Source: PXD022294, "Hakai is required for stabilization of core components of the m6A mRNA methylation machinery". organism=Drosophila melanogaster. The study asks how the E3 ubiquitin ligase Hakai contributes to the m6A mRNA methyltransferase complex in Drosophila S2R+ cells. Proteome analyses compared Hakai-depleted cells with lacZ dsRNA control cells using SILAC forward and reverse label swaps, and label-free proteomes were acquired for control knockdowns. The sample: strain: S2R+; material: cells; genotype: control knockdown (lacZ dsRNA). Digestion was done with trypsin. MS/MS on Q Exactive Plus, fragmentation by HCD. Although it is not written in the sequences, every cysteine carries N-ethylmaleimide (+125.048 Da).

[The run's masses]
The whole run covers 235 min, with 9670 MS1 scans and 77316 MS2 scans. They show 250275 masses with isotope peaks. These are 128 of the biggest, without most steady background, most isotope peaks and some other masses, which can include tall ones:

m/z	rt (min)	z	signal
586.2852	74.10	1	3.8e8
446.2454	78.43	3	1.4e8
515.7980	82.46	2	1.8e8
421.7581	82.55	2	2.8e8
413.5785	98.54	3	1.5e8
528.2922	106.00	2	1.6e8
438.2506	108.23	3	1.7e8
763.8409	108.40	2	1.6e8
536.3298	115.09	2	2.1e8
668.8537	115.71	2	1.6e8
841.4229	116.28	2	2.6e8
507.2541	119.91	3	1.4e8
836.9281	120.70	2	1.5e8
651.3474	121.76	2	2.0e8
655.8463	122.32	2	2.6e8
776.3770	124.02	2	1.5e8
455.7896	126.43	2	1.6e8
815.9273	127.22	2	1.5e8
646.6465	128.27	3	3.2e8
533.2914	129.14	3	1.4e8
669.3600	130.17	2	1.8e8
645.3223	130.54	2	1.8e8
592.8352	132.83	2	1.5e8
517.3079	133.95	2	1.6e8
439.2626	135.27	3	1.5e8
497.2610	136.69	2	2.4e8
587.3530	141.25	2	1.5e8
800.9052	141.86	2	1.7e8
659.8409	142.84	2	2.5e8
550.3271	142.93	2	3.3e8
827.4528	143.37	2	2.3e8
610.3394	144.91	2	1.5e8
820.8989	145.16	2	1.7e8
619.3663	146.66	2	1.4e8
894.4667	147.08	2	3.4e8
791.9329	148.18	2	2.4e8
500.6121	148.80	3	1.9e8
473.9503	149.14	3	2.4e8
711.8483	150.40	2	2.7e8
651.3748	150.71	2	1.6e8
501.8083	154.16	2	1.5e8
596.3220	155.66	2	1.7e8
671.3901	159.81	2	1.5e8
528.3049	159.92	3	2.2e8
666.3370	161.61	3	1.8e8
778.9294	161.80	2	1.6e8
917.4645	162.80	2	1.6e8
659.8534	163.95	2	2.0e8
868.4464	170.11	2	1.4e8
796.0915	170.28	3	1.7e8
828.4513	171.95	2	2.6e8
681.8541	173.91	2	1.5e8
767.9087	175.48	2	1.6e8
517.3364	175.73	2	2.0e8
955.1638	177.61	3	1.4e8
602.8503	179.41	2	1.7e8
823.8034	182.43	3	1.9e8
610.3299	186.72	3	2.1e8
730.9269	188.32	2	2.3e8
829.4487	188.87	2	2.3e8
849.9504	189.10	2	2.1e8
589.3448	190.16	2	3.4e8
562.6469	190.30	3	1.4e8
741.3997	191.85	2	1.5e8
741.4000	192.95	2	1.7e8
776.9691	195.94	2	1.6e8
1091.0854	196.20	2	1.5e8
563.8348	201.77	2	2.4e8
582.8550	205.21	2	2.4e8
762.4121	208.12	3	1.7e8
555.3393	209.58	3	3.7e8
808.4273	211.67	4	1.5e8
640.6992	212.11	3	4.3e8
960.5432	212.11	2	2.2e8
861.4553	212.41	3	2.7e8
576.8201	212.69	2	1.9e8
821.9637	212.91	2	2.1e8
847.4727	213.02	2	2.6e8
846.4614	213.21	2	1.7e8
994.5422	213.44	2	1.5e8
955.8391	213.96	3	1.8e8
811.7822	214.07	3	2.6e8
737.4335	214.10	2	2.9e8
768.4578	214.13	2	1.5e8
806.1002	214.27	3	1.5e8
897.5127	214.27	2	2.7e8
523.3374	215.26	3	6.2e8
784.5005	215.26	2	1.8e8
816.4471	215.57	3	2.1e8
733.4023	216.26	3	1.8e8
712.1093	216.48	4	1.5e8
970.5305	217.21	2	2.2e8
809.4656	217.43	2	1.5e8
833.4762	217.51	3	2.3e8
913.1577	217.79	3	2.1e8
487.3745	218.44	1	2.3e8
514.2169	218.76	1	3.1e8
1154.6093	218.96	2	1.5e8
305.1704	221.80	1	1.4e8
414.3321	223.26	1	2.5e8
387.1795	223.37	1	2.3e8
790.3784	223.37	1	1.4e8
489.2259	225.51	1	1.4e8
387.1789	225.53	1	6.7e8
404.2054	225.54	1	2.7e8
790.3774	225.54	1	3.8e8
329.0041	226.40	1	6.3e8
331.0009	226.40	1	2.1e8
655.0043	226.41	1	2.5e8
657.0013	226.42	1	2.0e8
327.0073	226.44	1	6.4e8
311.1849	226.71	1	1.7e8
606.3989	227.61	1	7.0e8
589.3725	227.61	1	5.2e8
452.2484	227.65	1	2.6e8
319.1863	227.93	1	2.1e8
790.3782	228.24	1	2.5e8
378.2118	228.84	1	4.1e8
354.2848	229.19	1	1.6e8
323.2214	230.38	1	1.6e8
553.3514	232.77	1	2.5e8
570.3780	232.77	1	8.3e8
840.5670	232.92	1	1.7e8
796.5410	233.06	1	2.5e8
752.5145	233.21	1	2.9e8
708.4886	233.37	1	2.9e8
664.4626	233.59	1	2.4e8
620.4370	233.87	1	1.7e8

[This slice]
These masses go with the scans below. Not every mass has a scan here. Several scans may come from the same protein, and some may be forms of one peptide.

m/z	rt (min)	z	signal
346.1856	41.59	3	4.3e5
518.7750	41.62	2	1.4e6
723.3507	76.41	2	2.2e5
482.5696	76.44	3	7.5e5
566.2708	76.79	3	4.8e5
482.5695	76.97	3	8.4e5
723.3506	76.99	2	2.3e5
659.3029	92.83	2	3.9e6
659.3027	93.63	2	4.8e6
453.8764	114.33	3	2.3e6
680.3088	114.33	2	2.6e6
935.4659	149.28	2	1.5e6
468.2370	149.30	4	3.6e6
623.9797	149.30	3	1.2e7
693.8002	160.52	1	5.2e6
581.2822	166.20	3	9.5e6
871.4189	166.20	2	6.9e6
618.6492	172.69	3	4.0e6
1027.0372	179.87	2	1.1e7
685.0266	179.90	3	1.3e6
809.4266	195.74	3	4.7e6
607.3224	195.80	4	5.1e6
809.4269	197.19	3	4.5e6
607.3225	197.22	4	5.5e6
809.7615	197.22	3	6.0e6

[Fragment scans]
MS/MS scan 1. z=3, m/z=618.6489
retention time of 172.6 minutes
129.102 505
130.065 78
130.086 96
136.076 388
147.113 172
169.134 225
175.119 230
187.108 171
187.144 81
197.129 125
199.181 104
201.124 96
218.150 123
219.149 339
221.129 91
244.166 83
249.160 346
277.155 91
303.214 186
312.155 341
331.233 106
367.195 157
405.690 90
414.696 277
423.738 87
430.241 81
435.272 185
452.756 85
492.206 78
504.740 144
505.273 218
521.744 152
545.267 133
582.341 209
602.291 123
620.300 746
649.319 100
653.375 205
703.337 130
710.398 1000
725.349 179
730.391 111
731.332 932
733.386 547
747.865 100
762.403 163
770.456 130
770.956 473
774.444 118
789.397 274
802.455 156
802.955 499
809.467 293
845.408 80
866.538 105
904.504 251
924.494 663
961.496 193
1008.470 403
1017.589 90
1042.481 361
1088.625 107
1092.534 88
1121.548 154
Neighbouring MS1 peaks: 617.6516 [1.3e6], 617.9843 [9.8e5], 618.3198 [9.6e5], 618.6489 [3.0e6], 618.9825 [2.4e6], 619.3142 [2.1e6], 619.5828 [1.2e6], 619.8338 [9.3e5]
Possible peptides:
  YLKDEIMDIIDSDRK (99%)
From: FACT complex subunit spt16 (dre4, Q8IRG6)
Labelled peaks: 129.102 [y_1-H2O]; 130.086 [y_1-NH3]; 136.076 [imm(Y)]; 147.113 [y_1]; 249.160 [a_2]; 277.155 [b_2]; 303.214 [y_2]; 367.195 [y_6²⁺]; 423.738 [y_7²⁺]; 504.740 [b_8²⁺]; 505.273 [y_4]; 602.291 [y_5-H2O]; 620.300 [y_5]; 649.319 [b_5]; 725.349 [y_12²⁺]; 733.386 [y_6]; 762.403 [b_6]; 789.397 [y_13²⁺]; 845.408 [b_14-H2O²⁺]; 961.496 [y_8]; 1008.470 [b_8]; 1092.534 [y_9]; 1121.548 [b_9]

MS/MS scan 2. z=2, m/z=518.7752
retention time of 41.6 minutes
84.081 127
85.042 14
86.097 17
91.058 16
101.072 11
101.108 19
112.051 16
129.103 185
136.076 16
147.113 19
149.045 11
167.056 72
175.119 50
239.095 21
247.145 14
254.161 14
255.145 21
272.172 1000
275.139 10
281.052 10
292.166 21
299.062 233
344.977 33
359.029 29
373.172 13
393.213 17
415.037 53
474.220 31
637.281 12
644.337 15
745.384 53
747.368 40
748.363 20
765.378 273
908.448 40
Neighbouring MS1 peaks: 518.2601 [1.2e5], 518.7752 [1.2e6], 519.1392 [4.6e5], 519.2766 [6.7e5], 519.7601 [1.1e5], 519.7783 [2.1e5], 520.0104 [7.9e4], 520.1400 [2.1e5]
Possible peptides:
  KYTSGLDPR (99%)
From: FACT complex subunit spt16 (dre4, Q8IRG6)
Labelled peaks: 84.081 [imm(K-NH3)]; 86.097 [imm(L/I)]; 101.108 [a_1]; 136.076 [imm(Y)]; 175.119 [y_1]; 254.161 [y_2-H2O]; 255.145 [y_2-NH3]; 272.172 [y_2]; 275.139 [b_2-NH3]; 292.166 [b_2]; 373.172 [internal SGLD]; 393.213 [b_3]; 644.337 [y_6]; 745.384 [y_7]; 747.368 [b_7-H2O]; 765.378 [b_7]; 908.448 [y_8]

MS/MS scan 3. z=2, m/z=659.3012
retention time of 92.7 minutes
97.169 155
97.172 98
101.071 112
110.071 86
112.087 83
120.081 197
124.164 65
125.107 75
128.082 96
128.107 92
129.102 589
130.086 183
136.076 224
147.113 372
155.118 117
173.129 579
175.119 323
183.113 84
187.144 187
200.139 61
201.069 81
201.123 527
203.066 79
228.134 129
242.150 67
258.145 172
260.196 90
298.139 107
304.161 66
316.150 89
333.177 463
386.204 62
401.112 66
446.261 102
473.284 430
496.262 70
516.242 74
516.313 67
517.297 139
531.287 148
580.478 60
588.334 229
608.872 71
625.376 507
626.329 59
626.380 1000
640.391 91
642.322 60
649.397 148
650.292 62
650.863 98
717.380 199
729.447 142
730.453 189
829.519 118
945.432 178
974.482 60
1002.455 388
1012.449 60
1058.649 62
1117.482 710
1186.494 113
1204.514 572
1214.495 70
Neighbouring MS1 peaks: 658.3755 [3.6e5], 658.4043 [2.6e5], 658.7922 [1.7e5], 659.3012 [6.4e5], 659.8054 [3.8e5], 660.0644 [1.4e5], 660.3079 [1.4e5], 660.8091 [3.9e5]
Possible peptides:
  LSDGCEAAIGEK (99%)
From: FACT complex subunit spt16 (dre4, Q8IRG6)
Labelled peaks: 129.102 [y_1-H2O]; 130.086 [y_1-NH3]; 147.113 [y_1]; 173.129 [a_2]; 183.113 [b_2-H2O]; 201.123 [b_2]; 203.066 [internal SD]; 242.150 [internal AIG]; 258.145 [y_2-H2O]; 298.139 [b_3-H2O]; 316.150 [b_3]; 333.177 [y_3]; 401.112 [internal DGC]; 446.261 [y_4]; 517.297 [y_5]; 588.334 [y_6]; 650.292 [precursor-H2O²⁺]; 717.380 [y_7]; 945.432 [y_8]; 1002.455 [y_9]; 1117.482 [y_10]; 1186.494 [y_11-H2O]; 1204.514 [y_11]

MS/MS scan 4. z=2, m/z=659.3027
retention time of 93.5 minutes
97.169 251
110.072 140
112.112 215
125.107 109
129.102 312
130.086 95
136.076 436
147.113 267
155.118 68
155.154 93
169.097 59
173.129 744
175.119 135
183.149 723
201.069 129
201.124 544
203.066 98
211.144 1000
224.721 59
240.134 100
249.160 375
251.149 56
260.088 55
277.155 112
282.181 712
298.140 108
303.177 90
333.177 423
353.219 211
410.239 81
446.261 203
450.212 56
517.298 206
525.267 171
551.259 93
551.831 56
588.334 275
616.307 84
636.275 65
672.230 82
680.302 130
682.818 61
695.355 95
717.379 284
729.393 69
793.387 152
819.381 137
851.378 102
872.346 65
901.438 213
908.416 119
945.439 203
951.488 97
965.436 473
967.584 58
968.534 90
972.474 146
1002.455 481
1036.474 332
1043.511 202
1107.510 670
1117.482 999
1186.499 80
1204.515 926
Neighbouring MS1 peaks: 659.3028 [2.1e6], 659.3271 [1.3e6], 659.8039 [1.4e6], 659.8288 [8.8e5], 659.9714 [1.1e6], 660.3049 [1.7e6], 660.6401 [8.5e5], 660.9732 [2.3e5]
The same precursor as scan 3. Recurring here: scan 3's y_4, y_5, y_6, y_7, y_8, y_9, y_10 and y_11.
Possible peptides:
  LSDGCEAAIGEK (99%)
From: FACT complex subunit spt16 (dre4, Q8IRG6)
Labelled peaks: 129.102 [y_1-H2O]; 130.086 [y_1-NH3]; 147.113 [y_1]; 173.129 [a_2]; 201.124 [b_2]; 260.088 [internal SDG]; 298.140 [b_3-H2O]; 333.177 [y_3]; 446.261 [y_4]; 517.298 [y_5]; 588.334 [y_6]; 717.379 [y_7]; 872.346 [b_8]; 945.439 [y_8]; 1002.455 [y_9]; 1117.482 [y_10]; 1186.499 [y_11-H2O]; 1204.515 [y_11]

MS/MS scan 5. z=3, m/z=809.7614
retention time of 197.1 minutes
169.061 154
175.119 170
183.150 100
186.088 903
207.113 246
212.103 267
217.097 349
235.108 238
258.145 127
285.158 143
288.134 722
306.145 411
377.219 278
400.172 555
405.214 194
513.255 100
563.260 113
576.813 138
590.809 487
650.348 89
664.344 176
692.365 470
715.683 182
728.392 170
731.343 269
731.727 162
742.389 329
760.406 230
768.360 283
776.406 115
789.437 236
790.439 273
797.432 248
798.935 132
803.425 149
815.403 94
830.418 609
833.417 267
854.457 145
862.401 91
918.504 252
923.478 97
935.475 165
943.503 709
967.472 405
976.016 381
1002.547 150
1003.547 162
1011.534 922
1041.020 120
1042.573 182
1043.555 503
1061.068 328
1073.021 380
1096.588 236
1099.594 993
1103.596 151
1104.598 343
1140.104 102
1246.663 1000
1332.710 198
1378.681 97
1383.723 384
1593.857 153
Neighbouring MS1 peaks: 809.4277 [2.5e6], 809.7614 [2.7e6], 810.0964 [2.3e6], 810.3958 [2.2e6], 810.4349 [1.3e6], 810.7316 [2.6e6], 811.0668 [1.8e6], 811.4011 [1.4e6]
Possible peptides:
  FSAVADKNPLHFGVIVCSLGAR at M+1 (99%)
From: FACT complex subunit spt16 (dre4, Q8IRG6)
Labelled peaks: 175.119 [y_1]; 207.113 [a_2]; 212.103 [internal NP]; 217.097 [b_2-H2O]; 235.108 [b_2]; 258.145 [internal SAV]; 288.134 [b_3-H2O]; 306.145 [b_3]; 377.219 [a_4]; 405.214 [b_4]; 590.809 [b_11²⁺]; 664.344 [b_12²⁺]; 692.365 [y_12²⁺]; 742.389 [b_14²⁺]; 760.406 [y_21³⁺]; 797.432 [y_14²⁺]; 798.935 [b_15²⁺]; 803.425 [precursor-H2O³⁺]; 815.403 [b_8-H2O]; 830.418 [y_7]; 833.417 [b_8]; 854.457 [y_15²⁺]; 918.504 [y_16²⁺]; 943.503 [y_8]; 976.016 [y_17²⁺]; 1011.534 [y_18²⁺]; 1042.573 [y_9]; 1043.555 [b_10]; 1061.068 [y_19²⁺]; 1096.588 [y_20²⁺]; 1099.594 [y_10]; 1140.104 [y_21²⁺]; 1246.663 [y_11]; 1383.723 [y_12]; 1593.857 [y_14]

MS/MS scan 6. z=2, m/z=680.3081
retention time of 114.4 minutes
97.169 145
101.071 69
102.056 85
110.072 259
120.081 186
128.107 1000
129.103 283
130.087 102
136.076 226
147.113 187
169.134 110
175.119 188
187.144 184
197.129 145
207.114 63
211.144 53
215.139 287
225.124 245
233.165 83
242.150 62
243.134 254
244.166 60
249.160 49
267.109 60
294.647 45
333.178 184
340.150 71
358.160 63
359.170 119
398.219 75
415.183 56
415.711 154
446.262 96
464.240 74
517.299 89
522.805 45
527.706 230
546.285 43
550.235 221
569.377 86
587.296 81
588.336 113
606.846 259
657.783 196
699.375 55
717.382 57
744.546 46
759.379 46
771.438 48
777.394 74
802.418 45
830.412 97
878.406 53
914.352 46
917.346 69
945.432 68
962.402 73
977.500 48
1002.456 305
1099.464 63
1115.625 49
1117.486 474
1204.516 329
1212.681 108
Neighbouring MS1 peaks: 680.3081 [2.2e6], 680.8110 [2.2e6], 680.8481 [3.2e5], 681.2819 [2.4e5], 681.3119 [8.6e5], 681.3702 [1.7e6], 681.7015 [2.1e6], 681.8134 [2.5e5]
Against scan 4, the neutral mass is about 42.01 Da heavier. Recurring here: scan 4's y_4, y_5, y_6, y_7, y_8, y_9, y_10 and y_11. Shifted by that mass: scan 4's b_2 to 243.134, b_8 to 914.352.
Possible peptides:
  [Acetyl]-LSDGCEAAIGEK (85%)
From: FACT complex subunit spt16 (dre4, Q8IRG6)
Labelled peaks: 102.056 [imm(E)]; 128.107 [a_1]; 129.103 [y_1-H2O]; 130.087 [y_1-NH3]; 147.113 [y_1]; 215.139 [a_2]; 225.124 [b_2-H2O]; 242.150 [internal AIG]; 243.134 [b_2]; 333.178 [y_3]; 340.150 [b_3-H2O]; 358.160 [b_3]; 415.183 [b_4]; 446.262 [y_4]; 517.299 [y_5]; 588.336 [y_6]; 699.375 [y_7-H2O]; 717.382 [y_7]; 914.352 [b_8]; 945.432 [y_8]; 1002.456 [y_9]; 1099.464 [y_10-H2O]; 1117.486 [y_10]; 1204.516 [y_11]

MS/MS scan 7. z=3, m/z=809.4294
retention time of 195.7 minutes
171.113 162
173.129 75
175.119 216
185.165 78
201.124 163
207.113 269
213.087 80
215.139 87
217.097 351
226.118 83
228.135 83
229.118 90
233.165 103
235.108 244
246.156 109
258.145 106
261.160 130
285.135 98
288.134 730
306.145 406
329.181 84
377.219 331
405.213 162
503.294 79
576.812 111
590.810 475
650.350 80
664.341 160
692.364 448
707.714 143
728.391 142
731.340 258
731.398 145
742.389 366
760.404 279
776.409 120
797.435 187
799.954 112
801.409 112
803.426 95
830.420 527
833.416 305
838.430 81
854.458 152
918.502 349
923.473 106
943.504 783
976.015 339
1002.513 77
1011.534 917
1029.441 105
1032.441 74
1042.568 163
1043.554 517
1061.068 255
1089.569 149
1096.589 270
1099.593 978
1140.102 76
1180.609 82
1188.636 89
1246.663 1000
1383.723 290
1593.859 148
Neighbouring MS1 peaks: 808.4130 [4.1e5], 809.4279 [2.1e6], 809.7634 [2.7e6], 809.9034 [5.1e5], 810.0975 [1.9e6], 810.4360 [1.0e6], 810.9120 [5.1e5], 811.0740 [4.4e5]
Possible peptides:
  FSAVADKNPLHFGVIVCSLGAR (99%)
From: FACT complex subunit spt16 (dre4, Q8IRG6)
Labelled peaks: 171.113 [internal AV]; 173.129 [internal SL-CO]; 175.119 [y_1]; 201.124 [internal SL]; 207.113 [a_2]; 217.097 [b_2-H2O]; 235.108 [b_2]; 246.156 [y_2]; 258.145 [internal SAV]; 285.135 [internal HF]; 288.134 [b_3-H2O]; 306.145 [b_3]; 329.181 [internal SAVA]; 377.219 [a_4]; 405.213 [b_4]; 503.294 [y_5]; 590.810 [b_11²⁺]; 664.341 [b_12²⁺]; 692.364 [y_12²⁺]; 707.714 [y_19³⁺]; 731.398 [y_20³⁺]; 742.389 [b_14²⁺]; 760.404 [y_21³⁺]; 797.435 [y_14²⁺]; 803.426 [precursor-H2O³⁺]; 830.420 [y_7]; 833.416 [b_8]; 854.458 [y_15²⁺]; 918.502 [y_16²⁺]; 943.504 [y_8]; 976.015 [y_17²⁺]; 1011.534 [y_18²⁺]; 1042.568 [y_9]; 1043.554 [b_10]; 1061.068 [y_19²⁺]; 1096.589 [y_20²⁺]; 1099.593 [y_10]; 1140.102 [y_21²⁺]; 1180.609 [b_11]; 1246.663 [y_11]; 1383.723 [y_12]; 1593.859 [y_14]

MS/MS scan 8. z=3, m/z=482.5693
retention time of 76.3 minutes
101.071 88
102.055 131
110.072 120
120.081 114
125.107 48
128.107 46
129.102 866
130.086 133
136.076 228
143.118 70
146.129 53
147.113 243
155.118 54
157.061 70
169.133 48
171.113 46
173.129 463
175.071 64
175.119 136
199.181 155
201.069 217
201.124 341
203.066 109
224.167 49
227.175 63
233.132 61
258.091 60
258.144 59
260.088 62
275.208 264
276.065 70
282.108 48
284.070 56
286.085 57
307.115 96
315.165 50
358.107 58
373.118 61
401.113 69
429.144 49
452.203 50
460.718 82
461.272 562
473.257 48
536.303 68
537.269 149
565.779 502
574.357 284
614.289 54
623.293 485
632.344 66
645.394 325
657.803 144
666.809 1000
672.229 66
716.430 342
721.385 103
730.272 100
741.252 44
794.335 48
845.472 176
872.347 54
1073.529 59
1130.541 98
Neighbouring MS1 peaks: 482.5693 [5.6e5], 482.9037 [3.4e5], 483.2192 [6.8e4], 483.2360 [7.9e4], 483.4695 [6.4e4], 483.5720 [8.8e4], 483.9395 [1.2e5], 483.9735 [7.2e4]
Relative to scan 4, the neutral mass is about 128.10 Da heavier. Shared peaks include that scan's b_2, b_8 and y_1. Shifted by that mass: that scan's y_3 to 461.272 (y_4 here), y_4 to 574.357 (y_5 here), y_5 to 645.394 (y_6 here), y_6 to 716.430 (y_7 here), y_7 to 845.472 (y_8 here).
Possible peptides:
  LSDGCEAAIGEKK (99%)
From: FACT complex subunit spt16 (dre4, Q8IRG6)
Labelled peaks: 102.055 [imm(E)]; 129.102 [y_1-H2O]; 130.086 [y_1-NH3]; 143.118 [internal IG-CO]; 147.113 [y_1]; 171.113 [internal IG]; 173.129 [a_2]; 175.071 [internal SD-CO]; 201.124 [b_2]; 203.066 [internal SD]; 258.091 [internal GC-CO]; 258.144 [internal EK]; 260.088 [internal SDG]; 275.208 [y_2]; 286.085 [internal GC]; 315.165 [internal GEK]; 358.107 [internal CE]; 401.113 [internal DGC]; 429.144 [internal CEA]; 461.272 [y_4]; 537.269 [y_9²⁺]; 565.779 [y_10²⁺]; 574.357 [y_5]; 614.289 [y_11-H2O²⁺]; 623.293 [y_11²⁺]; 645.394 [y_6]; 657.803 [y_12-H2O²⁺]; 666.809 [y_12²⁺]; 716.430 [y_7]; 730.272 [b_6]; 845.472 [y_8]; 872.347 [b_8]; 1073.529 [y_9]; 1130.541 [y_10]

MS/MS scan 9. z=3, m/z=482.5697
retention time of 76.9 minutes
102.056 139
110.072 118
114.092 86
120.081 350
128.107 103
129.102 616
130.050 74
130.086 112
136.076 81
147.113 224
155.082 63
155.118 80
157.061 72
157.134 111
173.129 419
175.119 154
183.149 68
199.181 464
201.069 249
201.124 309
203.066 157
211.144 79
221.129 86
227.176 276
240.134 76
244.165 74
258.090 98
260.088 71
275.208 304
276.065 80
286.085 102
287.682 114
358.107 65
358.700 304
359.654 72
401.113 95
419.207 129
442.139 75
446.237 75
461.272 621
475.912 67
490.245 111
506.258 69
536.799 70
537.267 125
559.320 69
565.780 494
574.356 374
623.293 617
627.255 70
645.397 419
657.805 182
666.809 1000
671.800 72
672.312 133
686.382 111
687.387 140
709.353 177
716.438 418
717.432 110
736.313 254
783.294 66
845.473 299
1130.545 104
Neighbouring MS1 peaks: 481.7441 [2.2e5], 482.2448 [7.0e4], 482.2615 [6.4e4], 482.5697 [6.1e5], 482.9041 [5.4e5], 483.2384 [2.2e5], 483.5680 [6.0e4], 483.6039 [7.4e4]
Same precursor as scan 8. Shared peaks include that scan's y_6, y_7, y_8, y_9²⁺, y_10, y_10²⁺, y_11²⁺ and y_12²⁺.
Possible peptides:
  LSDGCEAAIGEKK (99%)
From: FACT complex subunit spt16 (dre4, Q8IRG6)
Labelled peaks: 102.056 [imm(E)]; 129.102 [y_1-H2O]; 130.086 [y_1-NH3]; 147.113 [y_1]; 173.129 [a_2]; 201.124 [b_2]; 203.066 [internal SD]; 258.090 [internal GC-CO]; 260.088 [internal SDG]; 275.208 [y_2]; 286.085 [internal GC]; 287.682 [y_5²⁺]; 358.107 [internal CE]; 401.113 [internal DGC]; 461.272 [y_4]; 537.267 [y_9²⁺]; 565.780 [y_10²⁺]; 574.356 [y_5]; 623.293 [y_11²⁺]; 645.397 [y_6]; 657.805 [y_12-H2O²⁺]; 666.809 [y_12²⁺]; 716.438 [y_7]; 783.294 [b_7-H2O]; 845.473 [y_8]; 1130.545 [y_10]

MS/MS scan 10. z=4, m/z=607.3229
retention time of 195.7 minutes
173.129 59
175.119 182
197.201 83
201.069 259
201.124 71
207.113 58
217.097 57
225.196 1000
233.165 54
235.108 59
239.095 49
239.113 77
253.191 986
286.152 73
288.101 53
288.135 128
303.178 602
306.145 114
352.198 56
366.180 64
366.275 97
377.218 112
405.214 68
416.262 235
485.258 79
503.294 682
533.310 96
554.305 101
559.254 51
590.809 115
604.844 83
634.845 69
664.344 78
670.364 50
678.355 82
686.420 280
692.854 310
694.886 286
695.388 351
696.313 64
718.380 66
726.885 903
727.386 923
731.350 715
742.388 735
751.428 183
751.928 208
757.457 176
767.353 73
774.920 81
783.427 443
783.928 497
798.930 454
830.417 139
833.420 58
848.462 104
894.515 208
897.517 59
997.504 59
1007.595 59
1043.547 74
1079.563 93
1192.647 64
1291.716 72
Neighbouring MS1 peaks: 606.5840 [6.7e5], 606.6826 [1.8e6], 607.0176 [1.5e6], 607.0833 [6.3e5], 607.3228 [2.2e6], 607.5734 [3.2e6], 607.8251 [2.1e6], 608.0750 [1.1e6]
Same neutral mass as scan 7, at another charge and at about the same time. Recurring here: that scan's b_8, b_10, b_11²⁺, b_12²⁺, b_14²⁺, y_1, y_5 and y_7.
Possible peptides:
  FSAVADKNPLHFGVIVCSLGAR (99%)
From: FACT complex subunit spt16 (dre4, Q8IRG6)
Labelled peaks: 175.119 [y_1]; 207.113 [a_2]; 217.097 [b_2-H2O]; 235.108 [b_2]; 286.152 [y_3-NH3]; 288.135 [b_3-H2O]; 303.178 [y_3]; 306.145 [b_3]; 366.180 [y_6²⁺]; 377.218 [a_4]; 405.214 [b_4]; 416.262 [y_4]; 503.294 [y_5]; 590.809 [b_11²⁺]; 664.344 [b_12²⁺]; 692.854 [b_13²⁺]; 731.350 [y_6]; 742.388 [b_14²⁺]; 798.930 [b_15²⁺]; 830.417 [y_7]; 833.420 [b_8]; 848.462 [b_16²⁺]; 997.504 [b_18-NH3²⁺]; 1043.547 [b_10]

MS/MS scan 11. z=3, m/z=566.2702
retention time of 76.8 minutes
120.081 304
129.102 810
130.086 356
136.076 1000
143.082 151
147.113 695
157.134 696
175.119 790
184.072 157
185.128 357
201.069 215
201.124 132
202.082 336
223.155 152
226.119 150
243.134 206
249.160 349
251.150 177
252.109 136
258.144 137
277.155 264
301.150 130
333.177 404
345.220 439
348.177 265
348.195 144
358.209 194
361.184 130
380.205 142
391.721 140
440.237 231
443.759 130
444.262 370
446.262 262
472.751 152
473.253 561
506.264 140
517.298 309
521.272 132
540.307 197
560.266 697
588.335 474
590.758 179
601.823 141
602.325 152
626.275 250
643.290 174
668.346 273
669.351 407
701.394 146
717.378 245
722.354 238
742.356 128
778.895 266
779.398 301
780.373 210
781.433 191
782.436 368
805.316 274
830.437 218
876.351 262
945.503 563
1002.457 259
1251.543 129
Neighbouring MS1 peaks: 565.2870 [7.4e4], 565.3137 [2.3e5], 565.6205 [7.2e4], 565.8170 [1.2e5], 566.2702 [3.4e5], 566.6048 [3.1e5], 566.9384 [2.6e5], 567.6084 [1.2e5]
Against scan 4, the neutral mass is about 379.20 Da heavier. The peaks in common include that scan's y_1, y_3, y_4, y_5, y_6, y_7 and y_9. Shifted by that mass: that scan's b_8 to 1251.543 (b_11 here).
Possible peptides:
  HNKLSDGCEAAIGEK (99%)
From: FACT complex subunit spt16 (dre4, Q8IRG6)
Labelled peaks: 129.102 [y_1-H2O]; 130.086 [y_1-NH3]; 147.113 [y_1]; 252.109 [b_2]; 258.144 [y_2-H2O]; 333.177 [y_3]; 348.177 [b_6²⁺]; 380.205 [b_3]; 446.262 [y_4]; 517.298 [y_5]; 560.266 [precursor-H2O³⁺]; 588.335 [y_6]; 590.758 [b_10²⁺]; 626.275 [b_11²⁺]; 717.378 [y_7]; 780.373 [y_14²⁺]; 1002.457 [y_9]; 1251.543 [b_11]
Probable co-eluting peptide: SNVEVNALER, charge 2, m/z 565.79; its peaks: 175.119 [y_1]; 202.082 [b_2]; 301.150 [b_3]; 602.325 [y_5]; 701.394 [y_6]; 830.437 [y_7]

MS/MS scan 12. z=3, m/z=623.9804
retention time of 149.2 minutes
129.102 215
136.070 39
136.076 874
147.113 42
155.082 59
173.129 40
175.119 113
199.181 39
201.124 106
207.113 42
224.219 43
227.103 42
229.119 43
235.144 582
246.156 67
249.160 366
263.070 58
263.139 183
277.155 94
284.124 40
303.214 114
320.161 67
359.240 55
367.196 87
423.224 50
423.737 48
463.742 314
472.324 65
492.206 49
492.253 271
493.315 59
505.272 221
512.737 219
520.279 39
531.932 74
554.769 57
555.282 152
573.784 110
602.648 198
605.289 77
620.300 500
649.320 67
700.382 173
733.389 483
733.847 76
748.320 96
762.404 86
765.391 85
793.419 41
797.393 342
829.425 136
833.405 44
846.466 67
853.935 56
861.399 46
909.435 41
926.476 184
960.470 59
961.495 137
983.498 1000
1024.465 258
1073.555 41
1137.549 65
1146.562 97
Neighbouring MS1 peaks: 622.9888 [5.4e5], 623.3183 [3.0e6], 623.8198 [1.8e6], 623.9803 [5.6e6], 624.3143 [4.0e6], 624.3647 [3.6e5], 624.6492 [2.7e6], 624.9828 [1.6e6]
Compared with scan 1, the neutral mass is about 15.99 Da heavier. The peaks in common include scan 1's y_1, y_2, y_4, y_5, y_6, y_6²⁺, y_7²⁺ and y_8. Shifted by that mass, divided by the ion's charge: that scan's b_8 to 1024.465, b_8²⁺ to 512.737, b_9 to 1137.549, y_13²⁺ to 797.393.
Possible peptides:
  YLKDEIM[Oxidation]DIIDSDRK (99%)
From: FACT complex subunit spt16 (dre4, Q8IRG6)
Labelled peaks: 129.102 [y_1-H2O]; 136.076 [imm(Y)]; 147.113 [y_1]; 201.124 [internal DI-CO]; 229.119 [internal DI]; 249.160 [a_2]; 263.070 [internal M[Oxidation]D]; 277.155 [b_2]; 303.214 [y_2]; 367.196 [y_6²⁺]; 423.737 [y_7²⁺]; 505.272 [y_4]; 512.737 [b_8²⁺]; 520.279 [b_4]; 531.932 [y_13³⁺]; 554.769 [y_9²⁺]; 602.648 [precursor-CH4SO³⁺]; 620.300 [y_5]; 649.320 [b_5]; 733.389 [y_6]; 762.404 [b_6]; 765.391 [y_13-CH4SO²⁺]; 797.393 [y_13²⁺]; 846.466 [y_7]; 853.935 [y_14²⁺]; 909.435 [b_7]; 960.470 [b_8-CH4SO]; 961.495 [y_8]; 1024.465 [b_8]; 1073.555 [b_9-CH4SO]; 1137.549 [b_9]
Probable co-eluting peptide: VYGPECLIAR, charge 2, m/z 623.32; its peaks: 175.119 [y_1]; 246.156 [y_2]; 263.139 [b_2]; 320.161 [b_3]; 359.240 [y_3]; 472.324 [y_4]; 700.382 [y_5]; 829.425 [y_6]; 926.476 [y_7]; 983.498 [y_8]; 1146.562 [y_9]

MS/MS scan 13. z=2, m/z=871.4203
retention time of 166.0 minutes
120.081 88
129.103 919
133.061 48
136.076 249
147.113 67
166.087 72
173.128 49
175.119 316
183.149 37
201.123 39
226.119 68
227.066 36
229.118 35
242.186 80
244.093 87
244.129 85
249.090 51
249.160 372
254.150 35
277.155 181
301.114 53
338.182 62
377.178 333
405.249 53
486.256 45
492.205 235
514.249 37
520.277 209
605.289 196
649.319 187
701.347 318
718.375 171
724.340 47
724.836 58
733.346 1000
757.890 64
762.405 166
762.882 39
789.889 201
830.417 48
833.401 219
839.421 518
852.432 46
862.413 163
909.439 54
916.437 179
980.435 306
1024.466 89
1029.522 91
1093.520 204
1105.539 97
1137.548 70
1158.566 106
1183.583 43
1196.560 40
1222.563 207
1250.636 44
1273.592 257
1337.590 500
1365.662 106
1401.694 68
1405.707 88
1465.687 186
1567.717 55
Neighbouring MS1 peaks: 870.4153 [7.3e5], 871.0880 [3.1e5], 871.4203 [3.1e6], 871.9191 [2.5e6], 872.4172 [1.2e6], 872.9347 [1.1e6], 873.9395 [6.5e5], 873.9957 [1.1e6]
Against scan 12, the neutral mass is about 128.09 Da lighter. Shared peaks include scan 12's b_2, b_4, b_5, b_6, b_7, b_8 and b_9. Shifted by that mass: that scan's y_2 to 175.119 (y_1 here), y_4 to 377.178 (y_3 here), y_5 to 492.205 (y_4 here), y_6 to 605.289 (y_5 here), y_7 to 718.375 (y_6 here).
Possible peptides:
  YLKDEIM[Oxidation]DIIDSDR (99%)
From: FACT complex subunit spt16 (dre4, Q8IRG6)
Labelled peaks: 136.076 [imm(Y)]; 175.119 [y_1]; 201.123 [internal DI-CO]; 229.118 [internal DI]; 242.186 [internal LK]; 244.129 [internal KD]; 249.160 [a_2]; 277.155 [b_2]; 377.178 [y_3]; 405.249 [b_3]; 486.256 [internal LKDE]; 492.205 [y_4]; 520.277 [b_4]; 605.289 [y_5]; 649.319 [b_5]; 701.347 [y_6-NH3]; 718.375 [y_6]; 724.340 [y_12-H2O²⁺]; 724.836 [y_12-NH3²⁺]; 733.346 [y_12²⁺]; 757.890 [y_13-CH4SO²⁺]; 762.405 [b_6]; 789.889 [y_13²⁺]; 833.401 [y_7]; 839.421 [precursor-CH4SO²⁺]; 862.413 [precursor-H2O²⁺]; 909.439 [b_7]; 916.437 [y_8-CH4SO]; 980.435 [y_8]; 1024.466 [b_8]; 1029.522 [y_9-CH4SO]; 1093.520 [y_9]; 1137.548 [b_9]; 1158.566 [y_10-CH4SO]; 1222.563 [y_10]; 1250.636 [b_10]; 1273.592 [y_11-CH4SO]; 1337.590 [y_11]; 1365.662 [b_11]; 1401.694 [y_12-CH4SO]; 1465.687 [y_12]; 1567.717 [b_13]

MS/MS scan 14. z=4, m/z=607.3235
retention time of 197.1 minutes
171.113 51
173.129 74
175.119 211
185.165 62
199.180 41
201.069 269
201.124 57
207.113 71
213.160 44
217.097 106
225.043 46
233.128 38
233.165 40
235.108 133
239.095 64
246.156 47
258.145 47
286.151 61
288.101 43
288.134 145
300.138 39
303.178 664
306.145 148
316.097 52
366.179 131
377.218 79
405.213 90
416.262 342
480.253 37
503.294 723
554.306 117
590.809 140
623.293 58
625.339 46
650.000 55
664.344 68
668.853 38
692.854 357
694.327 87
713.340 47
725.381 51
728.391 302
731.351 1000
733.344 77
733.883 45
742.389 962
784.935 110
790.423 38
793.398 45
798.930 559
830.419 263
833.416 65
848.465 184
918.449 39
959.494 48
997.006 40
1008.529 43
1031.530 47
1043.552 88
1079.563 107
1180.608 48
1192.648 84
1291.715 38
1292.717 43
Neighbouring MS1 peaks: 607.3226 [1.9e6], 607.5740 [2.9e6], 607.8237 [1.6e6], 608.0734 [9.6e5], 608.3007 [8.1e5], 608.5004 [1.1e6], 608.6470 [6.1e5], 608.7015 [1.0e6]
Same neutral mass as scan 7, at another charge. The peaks in common include scan 7's b_11, b_11²⁺, b_12²⁺, b_14²⁺, y_1, y_2, y_5 and y_7.
Possible peptides:
  FSAVADKNPLHFGVIVCSLGAR (99%)
From: FACT complex subunit spt16 (dre4, Q8IRG6)
Labelled peaks: 171.113 [internal AV]; 173.129 [internal SL-CO]; 175.119 [y_1]; 185.165 [internal VI-CO]; 201.124 [internal SL]; 207.113 [a_2]; 213.160 [internal VI]; 217.097 [b_2-H2O]; 235.108 [b_2]; 246.156 [y_2]; 258.145 [internal SAV]; 286.151 [y_3-NH3]; 288.101 [internal CS-CO]; 288.134 [b_3-H2O]; 303.178 [y_3]; 306.145 [b_3]; 316.097 [internal CS]; 366.179 [y_6²⁺]; 377.218 [a_4]; 405.213 [b_4]; 416.262 [y_4]; 503.294 [y_5]; 590.809 [b_11²⁺]; 664.344 [b_12²⁺]; 692.854 [b_13²⁺]; 713.340 [y_6-H2O]; 731.351 [y_6]; 742.389 [b_14²⁺]; 790.423 [b_15-NH3²⁺]; 798.930 [b_15²⁺]; 830.419 [y_7]; 833.416 [b_8]; 848.465 [b_16²⁺]; 997.006 [b_18-H2O²⁺]; 1043.552 [b_10]; 1180.608 [b_11]

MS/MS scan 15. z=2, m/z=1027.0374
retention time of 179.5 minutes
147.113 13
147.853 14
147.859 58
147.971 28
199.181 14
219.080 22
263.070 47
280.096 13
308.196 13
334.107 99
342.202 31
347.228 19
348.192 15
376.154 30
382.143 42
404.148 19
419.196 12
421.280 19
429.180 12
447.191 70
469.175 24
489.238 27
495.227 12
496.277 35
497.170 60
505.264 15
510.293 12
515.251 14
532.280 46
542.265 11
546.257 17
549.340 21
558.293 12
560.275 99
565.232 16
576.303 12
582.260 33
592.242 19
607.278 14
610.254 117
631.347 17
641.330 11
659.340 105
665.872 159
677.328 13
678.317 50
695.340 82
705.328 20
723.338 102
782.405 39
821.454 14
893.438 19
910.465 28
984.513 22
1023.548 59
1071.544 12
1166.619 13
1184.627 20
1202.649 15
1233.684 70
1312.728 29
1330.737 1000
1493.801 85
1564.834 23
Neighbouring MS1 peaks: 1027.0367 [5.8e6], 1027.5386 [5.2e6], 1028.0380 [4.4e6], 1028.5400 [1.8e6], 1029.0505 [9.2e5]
Possible peptides:
  LLDM[Oxidation]AYPPIIQSGGAYSLK (99%)
From: FACT complex subunit spt16 (dre4, Q8IRG6)
Labelled peaks: 147.113 [y_1]; 199.181 [a_2]; 219.080 [internal M[Oxidation]A]; 263.070 [internal DM[Oxidation]]; 308.196 [internal PPI]; 334.107 [internal DM[Oxidation]A]; 342.202 [b_3]; 347.228 [y_3]; 376.154 [internal LDM[Oxidation]]; 382.143 [internal M[Oxidation]AY]; 421.280 [internal PPII]; 447.191 [internal LDM[Oxidation]A]; 489.238 [b_4]; 496.277 [b_5-CH4SO]; 497.170 [internal DM[Oxidation]AY]; 510.293 [y_4]; 532.280 [a_5]; 542.265 [b_5-H2O]; 549.340 [internal PPIIQ]; 560.275 [b_5]; 659.340 [b_6-CH4SO]; 665.872 [y_13²⁺]; 695.340 [a_6]; 705.328 [b_6-H2O]; 723.338 [b_6]; 782.405 [y_8]; 893.438 [y_9-NH3]; 910.465 [y_9]; 1023.548 [y_10]; 1233.684 [y_12]; 1312.728 [y_13-H2O]; 1330.737 [y_13]; 1493.801 [y_14]; 1564.834 [y_15]

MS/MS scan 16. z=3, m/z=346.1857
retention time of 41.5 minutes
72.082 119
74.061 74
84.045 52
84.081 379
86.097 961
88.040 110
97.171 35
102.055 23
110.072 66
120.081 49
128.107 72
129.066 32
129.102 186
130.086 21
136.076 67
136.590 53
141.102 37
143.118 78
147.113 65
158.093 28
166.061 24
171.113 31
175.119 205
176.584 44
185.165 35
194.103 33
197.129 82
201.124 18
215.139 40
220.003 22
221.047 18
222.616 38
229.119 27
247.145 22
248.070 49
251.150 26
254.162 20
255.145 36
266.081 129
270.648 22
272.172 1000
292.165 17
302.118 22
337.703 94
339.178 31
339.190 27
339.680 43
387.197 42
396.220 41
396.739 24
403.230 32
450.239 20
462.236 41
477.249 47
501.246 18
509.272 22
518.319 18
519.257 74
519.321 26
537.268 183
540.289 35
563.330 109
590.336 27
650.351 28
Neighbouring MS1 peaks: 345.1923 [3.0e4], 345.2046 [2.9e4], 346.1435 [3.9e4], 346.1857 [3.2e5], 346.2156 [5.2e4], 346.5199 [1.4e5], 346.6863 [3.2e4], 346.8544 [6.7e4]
The same neutral mass as scan 2, in a different charge state and at about the same time. Recurring here: that scan's b_2, y_1 and y_2.
Possible peptides:
  KYTSGLDPR (98%)
From: FACT complex subunit spt16 (dre4, Q8IRG6)
Labelled peaks: 74.061 [imm(T)]; 84.081 [imm(K-NH3)]; 86.097 [imm(L/I)]; 88.040 [imm(D)]; 136.076 [imm(Y)]; 136.590 [y_2²⁺]; 143.118 [internal GL-CO]; 158.093 [y_1-NH3]; 171.113 [internal GL]; 175.119 [y_1]; 194.103 [y_3²⁺]; 201.124 [internal LD-CO]; 229.119 [internal LD]; 254.162 [y_2-H2O]; 255.145 [y_2-NH3]; 272.172 [y_2]; 292.165 [b_2]; 387.197 [y_3]; 462.236 [b_4-H2O]; 509.272 [a_5]; 519.257 [b_5-H2O]; 537.268 [b_5]; 650.351 [b_6]

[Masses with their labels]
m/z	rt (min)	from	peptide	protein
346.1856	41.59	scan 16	KYTSGLDPR	dre4
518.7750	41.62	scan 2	KYTSGLDPR	dre4
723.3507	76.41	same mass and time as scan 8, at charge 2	LSDGCEAAIGEKK	dre4
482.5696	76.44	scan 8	LSDGCEAAIGEKK	dre4
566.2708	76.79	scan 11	HNKLSDGCEAAIGEK	dre4
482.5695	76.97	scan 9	LSDGCEAAIGEKK	dre4
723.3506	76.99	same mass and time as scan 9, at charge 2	LSDGCEAAIGEKK	dre4
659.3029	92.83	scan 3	LSDGCEAAIGEK	dre4
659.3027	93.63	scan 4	LSDGCEAAIGEK	dre4
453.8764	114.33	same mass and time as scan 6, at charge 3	[Acetyl]-LSDGCEAAIGEK	dre4
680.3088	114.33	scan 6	[Acetyl]-LSDGCEAAIGEK	dre4
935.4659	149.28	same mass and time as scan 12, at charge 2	YLKDEIM[Oxidation]DIIDSDRK	dre4
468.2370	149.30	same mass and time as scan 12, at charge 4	YLKDEIM[Oxidation]DIIDSDRK	dre4
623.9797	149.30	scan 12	YLKDEIM[Oxidation]DIIDSDRK	dre4
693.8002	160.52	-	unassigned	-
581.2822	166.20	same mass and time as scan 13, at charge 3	YLKDEIM[Oxidation]DIIDSDR	dre4
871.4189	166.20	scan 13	YLKDEIM[Oxidation]DIIDSDR	dre4
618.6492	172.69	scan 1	YLKDEIMDIIDSDRK	dre4
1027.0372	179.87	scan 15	LLDM[Oxidation]AYPPIIQSGGAYSLK	dre4
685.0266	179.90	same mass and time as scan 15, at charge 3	LLDM[Oxidation]AYPPIIQSGGAYSLK	dre4
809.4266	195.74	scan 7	FSAVADKNPLHFGVIVCSLGAR	dre4
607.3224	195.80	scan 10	FSAVADKNPLHFGVIVCSLGAR	dre4
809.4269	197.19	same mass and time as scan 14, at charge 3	FSAVADKNPLHFGVIVCSLGAR	dre4
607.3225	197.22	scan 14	FSAVADKNPLHFGVIVCSLGAR	dre4
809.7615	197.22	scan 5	FSAVADKNPLHFGVIVCSLGAR at M+1	dre4

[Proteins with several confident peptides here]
- Scans 1, 2, 3, 4, 5, 6, 7, 8, 9, 10, 11, 12, 13, 14, 15 and 16: 8 peptides of FACT complex subunit spt16 (dre4, Q8IRG6). These scans cover residues 198-212 and 215-279 of its 1083 residues.